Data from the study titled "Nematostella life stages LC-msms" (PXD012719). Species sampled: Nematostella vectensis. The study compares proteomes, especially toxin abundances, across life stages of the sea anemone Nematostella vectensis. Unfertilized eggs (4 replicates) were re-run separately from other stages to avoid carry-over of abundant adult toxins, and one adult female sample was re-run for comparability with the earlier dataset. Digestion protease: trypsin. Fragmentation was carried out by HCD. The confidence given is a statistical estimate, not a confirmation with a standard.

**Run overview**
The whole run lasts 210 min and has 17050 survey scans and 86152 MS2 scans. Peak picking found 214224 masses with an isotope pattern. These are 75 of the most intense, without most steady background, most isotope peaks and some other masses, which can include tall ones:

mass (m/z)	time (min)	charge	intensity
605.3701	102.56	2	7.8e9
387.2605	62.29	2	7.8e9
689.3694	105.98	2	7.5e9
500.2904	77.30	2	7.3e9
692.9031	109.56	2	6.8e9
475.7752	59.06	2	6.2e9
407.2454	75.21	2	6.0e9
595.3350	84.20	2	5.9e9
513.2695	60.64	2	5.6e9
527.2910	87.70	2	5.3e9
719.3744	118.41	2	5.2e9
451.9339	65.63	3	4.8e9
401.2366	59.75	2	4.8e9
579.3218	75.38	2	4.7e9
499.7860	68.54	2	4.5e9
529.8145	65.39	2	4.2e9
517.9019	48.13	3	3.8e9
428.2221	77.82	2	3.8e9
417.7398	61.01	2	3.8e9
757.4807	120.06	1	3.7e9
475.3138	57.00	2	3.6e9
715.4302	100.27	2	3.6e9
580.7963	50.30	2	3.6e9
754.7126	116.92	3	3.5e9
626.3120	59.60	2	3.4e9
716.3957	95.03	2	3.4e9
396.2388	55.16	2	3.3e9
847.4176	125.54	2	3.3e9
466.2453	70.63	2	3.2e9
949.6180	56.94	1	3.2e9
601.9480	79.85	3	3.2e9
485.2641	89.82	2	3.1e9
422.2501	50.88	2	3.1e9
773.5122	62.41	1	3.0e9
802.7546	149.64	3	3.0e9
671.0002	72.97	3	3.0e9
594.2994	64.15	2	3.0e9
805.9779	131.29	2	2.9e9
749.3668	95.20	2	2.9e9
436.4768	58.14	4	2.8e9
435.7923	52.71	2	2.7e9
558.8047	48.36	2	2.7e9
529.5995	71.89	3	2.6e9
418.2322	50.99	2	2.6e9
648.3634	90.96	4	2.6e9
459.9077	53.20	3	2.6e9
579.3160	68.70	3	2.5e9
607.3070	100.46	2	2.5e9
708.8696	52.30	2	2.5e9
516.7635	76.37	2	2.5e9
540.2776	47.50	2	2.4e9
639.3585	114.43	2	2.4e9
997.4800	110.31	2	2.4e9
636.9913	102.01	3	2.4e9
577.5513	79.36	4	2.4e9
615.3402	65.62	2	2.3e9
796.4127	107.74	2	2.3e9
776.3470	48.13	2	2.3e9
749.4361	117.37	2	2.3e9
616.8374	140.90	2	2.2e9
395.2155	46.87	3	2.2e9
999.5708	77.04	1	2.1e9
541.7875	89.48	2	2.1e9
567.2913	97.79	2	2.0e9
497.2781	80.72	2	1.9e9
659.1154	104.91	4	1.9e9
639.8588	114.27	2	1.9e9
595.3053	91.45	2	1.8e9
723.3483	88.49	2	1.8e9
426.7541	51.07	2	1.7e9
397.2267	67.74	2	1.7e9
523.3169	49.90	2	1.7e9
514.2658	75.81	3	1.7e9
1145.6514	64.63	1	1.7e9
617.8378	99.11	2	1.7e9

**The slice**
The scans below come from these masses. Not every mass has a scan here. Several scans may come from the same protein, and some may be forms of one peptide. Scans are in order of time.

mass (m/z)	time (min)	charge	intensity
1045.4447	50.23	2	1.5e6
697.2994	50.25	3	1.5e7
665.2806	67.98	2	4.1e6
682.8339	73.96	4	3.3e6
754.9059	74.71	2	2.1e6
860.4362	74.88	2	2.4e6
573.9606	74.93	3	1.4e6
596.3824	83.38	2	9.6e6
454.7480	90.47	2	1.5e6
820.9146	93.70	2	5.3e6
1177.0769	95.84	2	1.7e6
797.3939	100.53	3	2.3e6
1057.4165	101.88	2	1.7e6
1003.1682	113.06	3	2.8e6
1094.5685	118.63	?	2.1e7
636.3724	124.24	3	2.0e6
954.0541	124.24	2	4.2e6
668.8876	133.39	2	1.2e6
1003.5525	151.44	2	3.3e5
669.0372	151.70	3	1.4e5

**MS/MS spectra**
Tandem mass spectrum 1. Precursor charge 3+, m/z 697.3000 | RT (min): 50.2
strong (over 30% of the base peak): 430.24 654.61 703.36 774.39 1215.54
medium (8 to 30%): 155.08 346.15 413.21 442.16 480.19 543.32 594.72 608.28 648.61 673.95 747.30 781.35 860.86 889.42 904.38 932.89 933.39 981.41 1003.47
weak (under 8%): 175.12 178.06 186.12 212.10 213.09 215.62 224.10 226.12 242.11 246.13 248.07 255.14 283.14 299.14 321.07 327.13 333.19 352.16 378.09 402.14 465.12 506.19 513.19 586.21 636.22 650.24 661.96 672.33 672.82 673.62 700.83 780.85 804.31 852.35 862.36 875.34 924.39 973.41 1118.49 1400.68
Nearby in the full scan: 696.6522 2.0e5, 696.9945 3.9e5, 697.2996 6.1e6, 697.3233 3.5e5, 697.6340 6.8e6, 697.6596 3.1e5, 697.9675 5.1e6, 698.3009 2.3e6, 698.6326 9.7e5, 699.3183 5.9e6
Matched peaks: y1 = 175.12; y3 = 333.19; y4 = 430.24; y4²⁺ = 215.62; y5 = 543.32; y6 = 703.36; y7 = 774.39; y8 = 889.42; y9 = 1003.47; y10 = 1118.49; y11 = 1215.54; y11²⁺ = 608.28; y13²⁺ = 700.83; y14²⁺ = 780.85; y15²⁺ = 860.86; y16²⁺ = 904.38; y17²⁺ = 932.89; y18²⁺ = 981.41; y18³⁺ = 654.61; y19³⁺ = 673.62; b3 = 226.12; b4 = 283.14; b9 = 875.34; y4-NH3 = 413.21; y15-NH3²⁺ = 852.35; y17-NH3²⁺ = 924.39; b5-H2O = 352.16; b13-NH3²⁺ = 650.24; a4 = 255.14; int. GP = 155.08; int. GK = 186.12; int. GPG = 212.10; int. PN(+0.98) = 213.09; int. PGS-H2O = 224.10; int. PGS = 242.11; int. SC(+57.02) = 248.07; int. GPGS = 299.14; int. C(+57.02)C(+57.02) = 321.07; int. PN(+0.98)N = 327.13; int. C(+57.02)GK = 346.15; int. C(+57.02)C(+57.02)G = 378.09; int. PGSC(+57.02) = 402.14; int. PN(+0.98)ND = 442.16; int. GSC(+57.02)C(+57.02) = 465.12; int. C(+57.02)C(+57.02)GK = 506.19; int. PN(+0.98)NDA = 513.19; y19³⁺ M+1 = 673.95; y14²⁺ M+1 = 781.35; y17²⁺ M+1 = 933.39
Rank 1: AGPGSC(+57.02)C(+57.02)GKPN(+0.98)NDAC(+57.02)LPGTR
Match confidence: high
Source protein: Tetraspanin (NEMVEDRAFT_v1g233752, A7SZI2)

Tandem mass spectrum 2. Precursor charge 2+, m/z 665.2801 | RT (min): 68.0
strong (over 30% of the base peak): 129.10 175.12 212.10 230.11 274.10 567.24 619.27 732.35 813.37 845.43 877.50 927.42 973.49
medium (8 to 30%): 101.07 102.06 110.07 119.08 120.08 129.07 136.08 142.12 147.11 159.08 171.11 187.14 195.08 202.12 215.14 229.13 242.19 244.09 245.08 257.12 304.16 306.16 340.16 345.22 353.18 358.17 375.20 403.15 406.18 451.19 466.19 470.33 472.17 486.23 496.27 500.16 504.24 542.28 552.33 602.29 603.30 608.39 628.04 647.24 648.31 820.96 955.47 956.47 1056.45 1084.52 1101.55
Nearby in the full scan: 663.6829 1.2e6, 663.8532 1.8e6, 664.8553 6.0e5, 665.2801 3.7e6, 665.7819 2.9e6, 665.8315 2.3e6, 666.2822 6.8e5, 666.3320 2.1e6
Matched peaks: y1 = 175.12; y2 = 306.16; y3 = 466.19; y4 = 567.24; y6 = 813.37; y7 = 927.42; y8 = 1056.45; b2 = 159.08; b3 = 274.10; b4 = 403.15; b5-NH3 = 500.16; b6-NH3 = 647.24; imm E = 102.06; imm F = 120.08
Rank 1: TGDENFVTC(+57.02)MR
Match confidence: high
Source protein: DUF1907 domain-containing protein (NEMVEDRAFT_v1g110650, A7SA42)
Probable co-eluting peptide: GATQQILDEAER [z=2] - b2 = 129.07; b3 = 230.11; y2 = 304.16; b4 = 358.17; y3 = 375.20; b5 = 486.23; y4 = 504.24; y5 = 619.27; y6 = 732.35; y7 = 845.43; b9 = 956.47; y8 = 973.49; y9 = 1101.55

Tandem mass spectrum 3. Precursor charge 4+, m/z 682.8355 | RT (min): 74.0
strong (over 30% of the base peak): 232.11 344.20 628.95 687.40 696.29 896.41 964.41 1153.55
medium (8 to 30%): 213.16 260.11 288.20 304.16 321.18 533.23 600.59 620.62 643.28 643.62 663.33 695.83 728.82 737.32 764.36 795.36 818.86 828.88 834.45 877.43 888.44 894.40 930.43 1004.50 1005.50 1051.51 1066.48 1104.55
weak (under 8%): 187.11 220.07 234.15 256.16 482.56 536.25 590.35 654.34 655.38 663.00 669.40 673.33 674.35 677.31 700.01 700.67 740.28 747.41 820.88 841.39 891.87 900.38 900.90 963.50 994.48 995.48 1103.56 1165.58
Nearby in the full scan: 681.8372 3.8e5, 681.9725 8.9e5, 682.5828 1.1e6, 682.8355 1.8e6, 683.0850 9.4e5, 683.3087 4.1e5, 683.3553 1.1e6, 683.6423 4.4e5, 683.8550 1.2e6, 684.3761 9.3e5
Matched peaks: y2 = 234.15; y3 = 321.18; y6 = 590.35; y7 = 687.40; y7²⁺ = 344.20; b12²⁺ = 737.32; b13²⁺ = 818.86; b14²⁺ = 900.38; b14³⁺ = 600.59; b15²⁺ = 964.41; b15³⁺ = 643.28; y7-H2O = 669.40; b12-NH3²⁺ = 728.82; b14-NH3²⁺ = 891.87; a2 = 220.07; b15³⁺ M+1 = 643.62
Rank 1: C(+57.02)SLNLHMQHSQHYYQIPGIVSSK selected as M+1
Match confidence: fairly high
Source protein: PKD domain-containing protein (NEMVEDRAFT_v1g245806, A7SK47)

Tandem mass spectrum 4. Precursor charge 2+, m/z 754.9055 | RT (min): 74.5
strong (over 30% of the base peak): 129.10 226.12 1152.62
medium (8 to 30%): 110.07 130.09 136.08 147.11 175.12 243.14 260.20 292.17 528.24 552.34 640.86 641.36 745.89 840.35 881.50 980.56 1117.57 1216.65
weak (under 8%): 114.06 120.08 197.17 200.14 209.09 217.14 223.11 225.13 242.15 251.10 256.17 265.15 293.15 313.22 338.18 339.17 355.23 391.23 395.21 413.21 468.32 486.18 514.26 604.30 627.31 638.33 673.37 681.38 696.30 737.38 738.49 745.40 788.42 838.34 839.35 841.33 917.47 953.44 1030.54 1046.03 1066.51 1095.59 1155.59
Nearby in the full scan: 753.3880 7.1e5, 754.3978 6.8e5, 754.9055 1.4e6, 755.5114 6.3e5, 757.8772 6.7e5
Matched peaks: y1 = 175.12; y5 = 604.30; y7 = 788.42; y8 = 917.47; y9 = 1030.54; y10 = 1117.57; y11 = 1216.65; b2 = 292.17; b3 = 391.23; precursor-H2O²⁺ = 745.40; precursor-NH3²⁺ = 745.89; imm Y = 136.08
Rank 1: YKVSLEAINEVSR selected as M+1
Match confidence: fairly high
Source protein: PKD domain-containing protein (NEMVEDRAFT_v1g245806, A7SK47)

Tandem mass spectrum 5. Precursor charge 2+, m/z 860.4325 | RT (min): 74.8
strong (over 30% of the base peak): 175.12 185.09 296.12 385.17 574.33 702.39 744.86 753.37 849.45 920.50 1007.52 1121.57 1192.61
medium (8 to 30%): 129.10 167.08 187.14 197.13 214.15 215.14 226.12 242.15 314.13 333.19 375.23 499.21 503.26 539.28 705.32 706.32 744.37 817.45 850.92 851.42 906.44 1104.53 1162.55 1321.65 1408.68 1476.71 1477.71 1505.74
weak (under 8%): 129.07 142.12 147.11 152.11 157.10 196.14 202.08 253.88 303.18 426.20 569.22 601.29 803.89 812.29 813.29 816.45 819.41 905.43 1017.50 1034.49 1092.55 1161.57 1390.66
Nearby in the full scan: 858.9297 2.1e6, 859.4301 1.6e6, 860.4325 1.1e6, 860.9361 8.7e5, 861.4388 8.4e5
Matched peaks: y1 = 175.12; y3 = 375.23; y5 = 574.33; y6 = 702.39; y7 = 849.45; y8 = 920.50; y9 = 1007.52; y10 = 1121.57; y11 = 1192.61; y12 = 1321.65; y13 = 1408.68; y14 = 1505.74; y14²⁺ = 753.37; y15²⁺ = 803.89; b2 = 215.14; y10-NH3 = 1104.53; y13-H2O = 1390.66; y14-H2O²⁺ = 744.37; y14-NH3²⁺ = 744.86; b2-H2O = 197.13; a2 = 187.14; precursor-H2O²⁺ = 851.42; int. PS-CO = 157.10; int. PS-H2O = 167.08; int. PS = 185.09; int. NS = 202.08; int. PSE-H2O = 296.12; int. PSE = 314.13; int. PSEA = 385.17; int. PSEAN = 499.21
Rank 1: LTPSEANSAFQAQSLR
Match confidence: high
Source protein: Uncharacterized protein (NEMVEDRAFT_v1g233333, A7SL41)

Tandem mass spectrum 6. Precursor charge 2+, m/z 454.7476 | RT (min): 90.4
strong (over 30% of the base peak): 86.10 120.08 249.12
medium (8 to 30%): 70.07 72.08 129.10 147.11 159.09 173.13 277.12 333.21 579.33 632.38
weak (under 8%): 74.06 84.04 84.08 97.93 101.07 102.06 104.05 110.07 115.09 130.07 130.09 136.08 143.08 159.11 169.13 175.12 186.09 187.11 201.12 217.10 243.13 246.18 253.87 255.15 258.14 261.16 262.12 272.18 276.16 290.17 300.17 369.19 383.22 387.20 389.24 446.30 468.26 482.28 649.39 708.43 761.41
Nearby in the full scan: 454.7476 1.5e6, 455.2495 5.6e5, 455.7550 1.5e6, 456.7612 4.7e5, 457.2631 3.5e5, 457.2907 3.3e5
Matched peaks: y1 = 147.11; y2 = 246.18; y3 = 333.21; y4 = 446.30; y5 = 632.38; y6 = 761.41; b2 = 277.12; y1-H2O = 129.10; y1-NH3 = 130.09; a2 = 249.12; int. SV-CO = 159.11; int. LS-CO = 173.13; int. SV = 187.11; int. LS = 201.12; int. WL-CO = 272.18; int. WL = 300.17; int. WLS-H2O = 369.19; int. WLS = 387.20; imm V = 72.08; imm E-H2O = 84.04; imm K-NH3 = 84.08; imm L/I = 86.10; imm E = 102.06; imm F = 120.08; imm W = 159.09
Rank 1: FEWLSVK
Match confidence: high
Source protein: PKD domain-containing protein (NEMVEDRAFT_v1g245806, A7SK47)

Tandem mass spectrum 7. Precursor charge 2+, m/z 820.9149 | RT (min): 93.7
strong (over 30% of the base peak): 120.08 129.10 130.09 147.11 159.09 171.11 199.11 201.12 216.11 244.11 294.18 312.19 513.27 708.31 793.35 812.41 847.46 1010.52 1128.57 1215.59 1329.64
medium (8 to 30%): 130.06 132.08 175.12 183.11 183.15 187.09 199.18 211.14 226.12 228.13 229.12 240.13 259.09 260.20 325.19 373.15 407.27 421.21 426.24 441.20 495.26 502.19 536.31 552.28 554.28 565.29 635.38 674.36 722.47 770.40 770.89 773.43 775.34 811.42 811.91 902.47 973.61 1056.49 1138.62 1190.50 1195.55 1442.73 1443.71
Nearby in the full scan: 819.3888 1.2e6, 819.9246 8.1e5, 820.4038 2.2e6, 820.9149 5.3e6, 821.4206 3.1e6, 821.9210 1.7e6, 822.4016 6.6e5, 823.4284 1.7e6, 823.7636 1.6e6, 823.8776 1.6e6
Matched peaks: y1 = 147.11; y2 = 260.20; y5 = 674.36; y6 = 773.43; y7 = 902.47; y9 = 1128.57; y10 = 1215.59; y11 = 1329.64; y12 = 1442.73; y13²⁺ = 770.40; b2 = 199.11; b3 = 312.19; b4 = 426.24; b5 = 513.27; b11 = 1195.55; y1-H2O = 129.10; y1-NH3 = 130.09; b3-H2O = 294.18; b5-H2O = 495.26; a2 = 171.11; precursor-H2O²⁺ = 811.91; precursor-NH3²⁺ = 812.41; int. PL-CO = 183.15; int. EV-CO = 201.12; int. PL = 211.14; int. LN = 228.13; int. EV = 229.12; int. EE = 259.09; int. PLN = 325.19; imm W = 159.09
Rank 1: TPLNSPEEVNNWLK
Match confidence: high
Source protein: DUF1907 domain-containing protein (NEMVEDRAFT_v1g110650, A7SA42)

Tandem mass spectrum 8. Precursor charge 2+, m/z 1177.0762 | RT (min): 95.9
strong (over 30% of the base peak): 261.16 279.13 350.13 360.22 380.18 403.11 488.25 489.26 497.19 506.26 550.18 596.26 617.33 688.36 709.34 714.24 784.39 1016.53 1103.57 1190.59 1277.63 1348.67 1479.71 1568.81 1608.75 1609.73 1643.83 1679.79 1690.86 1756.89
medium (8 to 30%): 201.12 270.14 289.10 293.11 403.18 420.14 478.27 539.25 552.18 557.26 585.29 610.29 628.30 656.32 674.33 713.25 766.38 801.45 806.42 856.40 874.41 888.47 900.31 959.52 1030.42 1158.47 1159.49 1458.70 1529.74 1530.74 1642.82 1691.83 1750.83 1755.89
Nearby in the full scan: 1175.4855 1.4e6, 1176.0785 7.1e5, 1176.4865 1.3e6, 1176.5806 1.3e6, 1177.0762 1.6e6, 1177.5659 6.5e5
Matched peaks: y2 = 261.16; y3 = 360.22; y4 = 489.26; y5 = 617.33; y6 = 688.36; y7 = 801.45; y8 = 888.47; y9 = 959.52; y10 = 1016.53; y11 = 1103.57; y12 = 1190.59; y13 = 1277.63; y14 = 1348.67; y15 = 1479.71; y16 = 1608.75; y17 = 1679.79; y18 = 1750.83; b2 = 201.12; b7 = 674.33; b9 = 874.41; b3-H2O = 270.14; b6-H2O = 585.29; b7-H2O = 656.32; b9-H2O = 856.40; int. TSVD = 403.18
Rank 1: VTSVDTAAEMASSSGASIAQEVNK
Match confidence: fairly high
Source protein: Uncharacterized protein (NEMVEDRAFT_v1g233333, A7SL41)

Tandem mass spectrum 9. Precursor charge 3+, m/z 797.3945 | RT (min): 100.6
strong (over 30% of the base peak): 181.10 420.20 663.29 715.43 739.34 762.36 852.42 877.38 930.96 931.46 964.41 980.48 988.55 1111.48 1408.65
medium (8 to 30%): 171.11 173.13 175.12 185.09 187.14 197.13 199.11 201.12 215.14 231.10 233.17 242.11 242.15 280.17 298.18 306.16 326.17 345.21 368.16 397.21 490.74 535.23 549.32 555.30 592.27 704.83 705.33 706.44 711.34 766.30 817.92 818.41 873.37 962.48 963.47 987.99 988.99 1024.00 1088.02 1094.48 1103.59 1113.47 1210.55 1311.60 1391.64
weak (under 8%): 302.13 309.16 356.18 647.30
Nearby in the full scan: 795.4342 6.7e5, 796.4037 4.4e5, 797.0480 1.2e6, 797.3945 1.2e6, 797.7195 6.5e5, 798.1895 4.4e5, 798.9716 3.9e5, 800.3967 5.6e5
Matched peaks: y1 = 175.12; y4 = 549.32; y8 = 988.55; y9 = 1103.59; y14²⁺ = 817.92; y16²⁺ = 930.96; y17²⁺ = 987.99; y19²⁺ = 1088.02; b2 = 215.14; b2-H2O = 197.13; b3-H2O = 326.17; b4-H2O = 397.21; a2 = 187.14; y14²⁺ M+1 = 818.41; y16²⁺ M+1 = 931.46
Rank 1: LTEANPEGIETMDPVKDFNIR selected as M+1
Match confidence: fairly high
Source protein: Uncharacterized protein (NEMVEDRAFT_v1g210670, A7SDN7)

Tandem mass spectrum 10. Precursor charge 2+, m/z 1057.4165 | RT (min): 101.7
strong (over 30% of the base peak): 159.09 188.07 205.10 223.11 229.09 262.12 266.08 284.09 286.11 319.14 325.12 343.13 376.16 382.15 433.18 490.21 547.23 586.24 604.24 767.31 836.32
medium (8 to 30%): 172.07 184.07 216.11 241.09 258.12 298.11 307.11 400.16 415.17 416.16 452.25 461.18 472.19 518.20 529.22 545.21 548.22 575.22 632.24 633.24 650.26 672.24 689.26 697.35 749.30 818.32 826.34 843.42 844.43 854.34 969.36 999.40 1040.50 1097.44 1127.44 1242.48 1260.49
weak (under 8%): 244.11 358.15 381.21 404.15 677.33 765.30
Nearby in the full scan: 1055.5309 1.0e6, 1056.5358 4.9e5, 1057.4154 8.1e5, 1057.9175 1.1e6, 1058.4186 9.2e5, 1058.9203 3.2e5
Matched peaks: nothing assigned
Rank 1: no peptide assigned

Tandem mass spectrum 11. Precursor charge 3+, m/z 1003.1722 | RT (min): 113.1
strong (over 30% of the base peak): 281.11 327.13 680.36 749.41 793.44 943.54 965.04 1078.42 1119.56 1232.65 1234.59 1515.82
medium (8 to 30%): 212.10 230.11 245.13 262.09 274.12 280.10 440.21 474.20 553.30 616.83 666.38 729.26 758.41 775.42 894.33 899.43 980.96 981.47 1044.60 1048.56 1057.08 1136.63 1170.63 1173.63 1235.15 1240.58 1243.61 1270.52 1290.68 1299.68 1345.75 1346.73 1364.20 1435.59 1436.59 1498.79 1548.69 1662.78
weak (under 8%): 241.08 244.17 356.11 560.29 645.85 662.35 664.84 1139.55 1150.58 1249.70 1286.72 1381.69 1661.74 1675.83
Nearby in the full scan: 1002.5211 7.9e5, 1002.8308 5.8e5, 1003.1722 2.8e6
Matched peaks: y2 = 281.11; y7 = 894.33; y9 = 1078.42; y12 = 1435.59; y13 = 1548.69; y14 = 1661.74; b6 = 680.36; b7 = 793.44; b10 = 1119.56; b10²⁺ = 560.29; b11 = 1232.65; b11²⁺ = 616.83; b12 = 1345.75; b17²⁺ = 965.04; b19²⁺ = 1057.08; b6-H2O = 662.35; b7-H2O = 775.42; b19-NH3²⁺ = 1048.56; b23-NH3²⁺ = 1290.68; int. PND = 327.13; int. IPND = 440.21; int. PNDII = 553.30; int. PNDIII = 666.38; int. PEEEED = 729.26; y12 M+1 = 1436.59
Rank 1: KYSTSIIPNDIIILNSRPSPEEEEDF selected as M+1
Match confidence: fairly high
Source protein: Single-stranded DNA-binding protein, mitochondrial (NEMVEDRAFT_v1g211253, A7SEZ5)

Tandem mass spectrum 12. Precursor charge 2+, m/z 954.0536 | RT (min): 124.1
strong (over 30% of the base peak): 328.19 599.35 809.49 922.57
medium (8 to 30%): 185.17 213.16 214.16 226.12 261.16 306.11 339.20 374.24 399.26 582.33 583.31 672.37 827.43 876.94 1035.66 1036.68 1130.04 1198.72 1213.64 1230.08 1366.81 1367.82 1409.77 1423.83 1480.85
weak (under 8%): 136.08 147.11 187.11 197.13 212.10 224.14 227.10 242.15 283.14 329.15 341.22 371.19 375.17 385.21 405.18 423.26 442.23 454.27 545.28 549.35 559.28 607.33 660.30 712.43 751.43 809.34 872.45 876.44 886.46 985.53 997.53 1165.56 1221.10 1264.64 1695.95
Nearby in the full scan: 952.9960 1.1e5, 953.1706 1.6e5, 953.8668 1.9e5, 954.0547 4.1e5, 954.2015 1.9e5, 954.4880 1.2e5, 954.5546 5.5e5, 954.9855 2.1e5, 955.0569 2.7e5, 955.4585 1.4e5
Matched peaks: y1 = 147.11; y2 = 261.16; y3 = 374.24; y5 = 599.35; y6 = 712.43; y7 = 809.49; y8 = 922.57; y9 = 1035.66; y10 = 1198.72; y12 = 1366.81; y13 = 1423.83; y14 = 1480.85; b2 = 213.16; b3 = 328.19; b9 = 872.45; b10 = 985.53; y5-NH3 = 582.33; a2 = 185.17; int. GGP = 212.10; int. QL-CO = 214.16; int. PQ = 226.12; int. QL = 242.15; int. GGPA = 283.14; int. LPQ = 339.20; int. VDVG = 371.19; imm Y = 136.08; y12 M+1 = 1367.82
Rank 1: IVDVGGPAYLLPLPQLNK
Match confidence: high
Source protein: DUF1907 domain-containing protein (NEMVEDRAFT_v1g110650, A7SA42)

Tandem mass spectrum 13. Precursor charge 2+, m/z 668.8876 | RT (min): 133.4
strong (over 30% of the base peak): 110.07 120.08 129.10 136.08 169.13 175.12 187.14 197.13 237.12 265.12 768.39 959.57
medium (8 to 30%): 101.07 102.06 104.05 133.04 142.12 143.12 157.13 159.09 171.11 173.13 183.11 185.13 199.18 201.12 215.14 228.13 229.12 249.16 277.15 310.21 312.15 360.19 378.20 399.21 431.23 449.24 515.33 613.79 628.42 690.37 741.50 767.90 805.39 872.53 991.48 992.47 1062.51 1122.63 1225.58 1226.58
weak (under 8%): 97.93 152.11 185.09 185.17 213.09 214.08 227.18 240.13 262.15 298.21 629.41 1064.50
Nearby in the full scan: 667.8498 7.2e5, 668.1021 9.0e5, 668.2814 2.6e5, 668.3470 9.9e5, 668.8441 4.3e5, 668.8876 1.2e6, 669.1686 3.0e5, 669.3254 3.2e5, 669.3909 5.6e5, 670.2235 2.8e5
Matched peaks: y1 = 175.12; y4 = 515.33; y5 = 628.42; y6 = 741.50; y7 = 872.53; y8 = 959.57; y9 = 1122.63; b2 = 215.14; b3 = 378.20; b2-H2O = 197.13; b3-H2O = 360.19; a2 = 187.14; imm M = 104.05; imm Y = 136.08
Rank 1: LTYSMILNLLR
Match confidence: high
Source protein: Uncharacterized protein (NEMVEDRAFT_v1g210670, A7SDN7)

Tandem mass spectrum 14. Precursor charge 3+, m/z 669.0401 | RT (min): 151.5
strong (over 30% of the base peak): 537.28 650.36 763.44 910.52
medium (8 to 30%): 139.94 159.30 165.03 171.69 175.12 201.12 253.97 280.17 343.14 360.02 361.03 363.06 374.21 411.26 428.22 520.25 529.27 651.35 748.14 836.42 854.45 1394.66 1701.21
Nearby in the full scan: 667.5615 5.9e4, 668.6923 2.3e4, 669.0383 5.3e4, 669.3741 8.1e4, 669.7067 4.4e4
Matched peaks: y1 = 175.12; y3 = 374.21; y4 = 537.28; y5 = 650.36; y6 = 763.44; y7 = 910.52; b2 = 201.12; b8 = 854.45; y4-NH3 = 520.25; b3-H2O = 343.14; b8-H2O = 836.42; int. PSLL = 411.26
Rank 1: ISC(+57.02)PVPSLLQFLLYAQR
Match confidence: fairly high
Source protein: Sortilin-related receptor (NEMVEDRAFT_v1g240569, A7RTH9)

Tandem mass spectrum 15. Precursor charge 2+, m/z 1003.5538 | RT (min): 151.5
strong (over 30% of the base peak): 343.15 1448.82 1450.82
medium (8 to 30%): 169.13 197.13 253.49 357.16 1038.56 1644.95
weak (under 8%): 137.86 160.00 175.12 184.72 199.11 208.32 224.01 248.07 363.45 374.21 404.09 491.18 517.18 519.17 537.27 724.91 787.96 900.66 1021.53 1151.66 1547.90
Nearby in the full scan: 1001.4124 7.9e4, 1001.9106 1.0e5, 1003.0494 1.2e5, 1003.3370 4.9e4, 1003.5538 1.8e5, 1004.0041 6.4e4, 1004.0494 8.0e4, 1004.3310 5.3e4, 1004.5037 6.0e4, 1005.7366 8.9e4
Matched peaks: y1 = 175.12; y3 = 374.21; y4 = 537.27; y8 = 1038.56; y9 = 1151.66; y12 = 1448.82; y12²⁺ = 724.91; y13 = 1547.90; y14 = 1644.95; y8-NH3 = 1021.53; b3-H2O = 343.15; b13-H2O = 1450.82; int. PV-CO = 169.13; int. PV = 197.13; int. SC(+57.02) = 248.07; int. C(+57.02)PV = 357.16
Rank 1: ISC(+57.02)PVPSLLQFLLYAQR selected as M+1
Match confidence: high
Source protein: Sortilin-related receptor (NEMVEDRAFT_v1g240569, A7RTH9)

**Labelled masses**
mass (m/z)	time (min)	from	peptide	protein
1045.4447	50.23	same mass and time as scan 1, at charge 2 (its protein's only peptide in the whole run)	AGPGSC(+57.02)C(+57.02)GKPN(+0.98)NDAC(+57.02)LPGTR	Tetraspanin (A7SZI2) (rests on one peptide)
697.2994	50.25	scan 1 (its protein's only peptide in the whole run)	AGPGSC(+57.02)C(+57.02)GKPN(+0.98)NDAC(+57.02)LPGTR	Tetraspanin (A7SZI2) (rests on one peptide)
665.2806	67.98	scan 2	TGDENFVTC(+57.02)MR	DUF1907 domain-containing protein (A7SA42)
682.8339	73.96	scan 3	C(+57.02)SLNLHMQHSQHYYQIPGIVSSK selected as M+1	PKD domain-containing protein (A7SK47)
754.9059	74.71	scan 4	YKVSLEAINEVSR selected as M+1	PKD domain-containing protein (A7SK47)
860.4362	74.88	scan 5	LTPSEANSAFQAQSLR	Uncharacterized protein (A7SL41)
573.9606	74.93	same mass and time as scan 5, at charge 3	LTPSEANSAFQAQSLR	Uncharacterized protein (A7SL41)
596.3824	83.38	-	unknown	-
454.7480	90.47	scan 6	FEWLSVK	PKD domain-containing protein (A7SK47)
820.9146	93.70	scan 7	TPLNSPEEVNNWLK	DUF1907 domain-containing protein (A7SA42)
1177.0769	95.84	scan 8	VTSVDTAAEMASSSGASIAQEVNK	Uncharacterized protein (A7SL41)
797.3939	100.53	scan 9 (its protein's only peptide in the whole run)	LTEANPEGIETMDPVKDFNIR selected as M+1	Uncharacterized protein (A7SDN7) (rests on one peptide)
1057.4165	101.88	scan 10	unknown	-
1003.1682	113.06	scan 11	KYSTSIIPNDIIILNSRPSPEEEEDF selected as M+1	Single-stranded DNA-binding protein, mitochondrial (A7SEZ5)
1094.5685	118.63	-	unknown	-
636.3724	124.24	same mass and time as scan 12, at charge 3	IVDVGGPAYLLPLPQLNK	DUF1907 domain-containing protein (A7SA42)
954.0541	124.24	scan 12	IVDVGGPAYLLPLPQLNK	DUF1907 domain-containing protein (A7SA42)
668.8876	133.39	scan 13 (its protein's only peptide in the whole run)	LTYSMILNLLR	Uncharacterized protein (A7SDN7) (rests on one peptide)
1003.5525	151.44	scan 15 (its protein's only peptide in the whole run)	ISC(+57.02)PVPSLLQFLLYAQR selected as M+1	Sortilin-related receptor (A7RTH9) (rests on one peptide)
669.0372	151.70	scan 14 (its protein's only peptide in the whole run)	ISC(+57.02)PVPSLLQFLLYAQR	Sortilin-related receptor (A7RTH9) (rests on one peptide)

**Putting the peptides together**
- Scans 2, 7 and 12: 3 peptides of DUF1907 domain-containing protein (NEMVEDRAFT_v1g110650, A7SA42). These scans cover residues 40-57, 156-166 and 202-215 of its 285 residues.
- Scans 3, 4 and 6: 3 peptides of PKD domain-containing protein (NEMVEDRAFT_v1g245806, A7SK47). These scans cover residues 451-473, 582-588 and 885-897 of its 1145 residues.
- Scans 5 and 8: 2 peptides of Uncharacterized protein (NEMVEDRAFT_v1g233333, A7SL41). These scans cover residues 12-27 and 31-54 of its 112 residues.
- Scans 9 and 13: 2 peptides of Uncharacterized protein (NEMVEDRAFT_v1g210670, A7SDN7). These scans cover residues 467-477 and 683-703 of its 950 residues.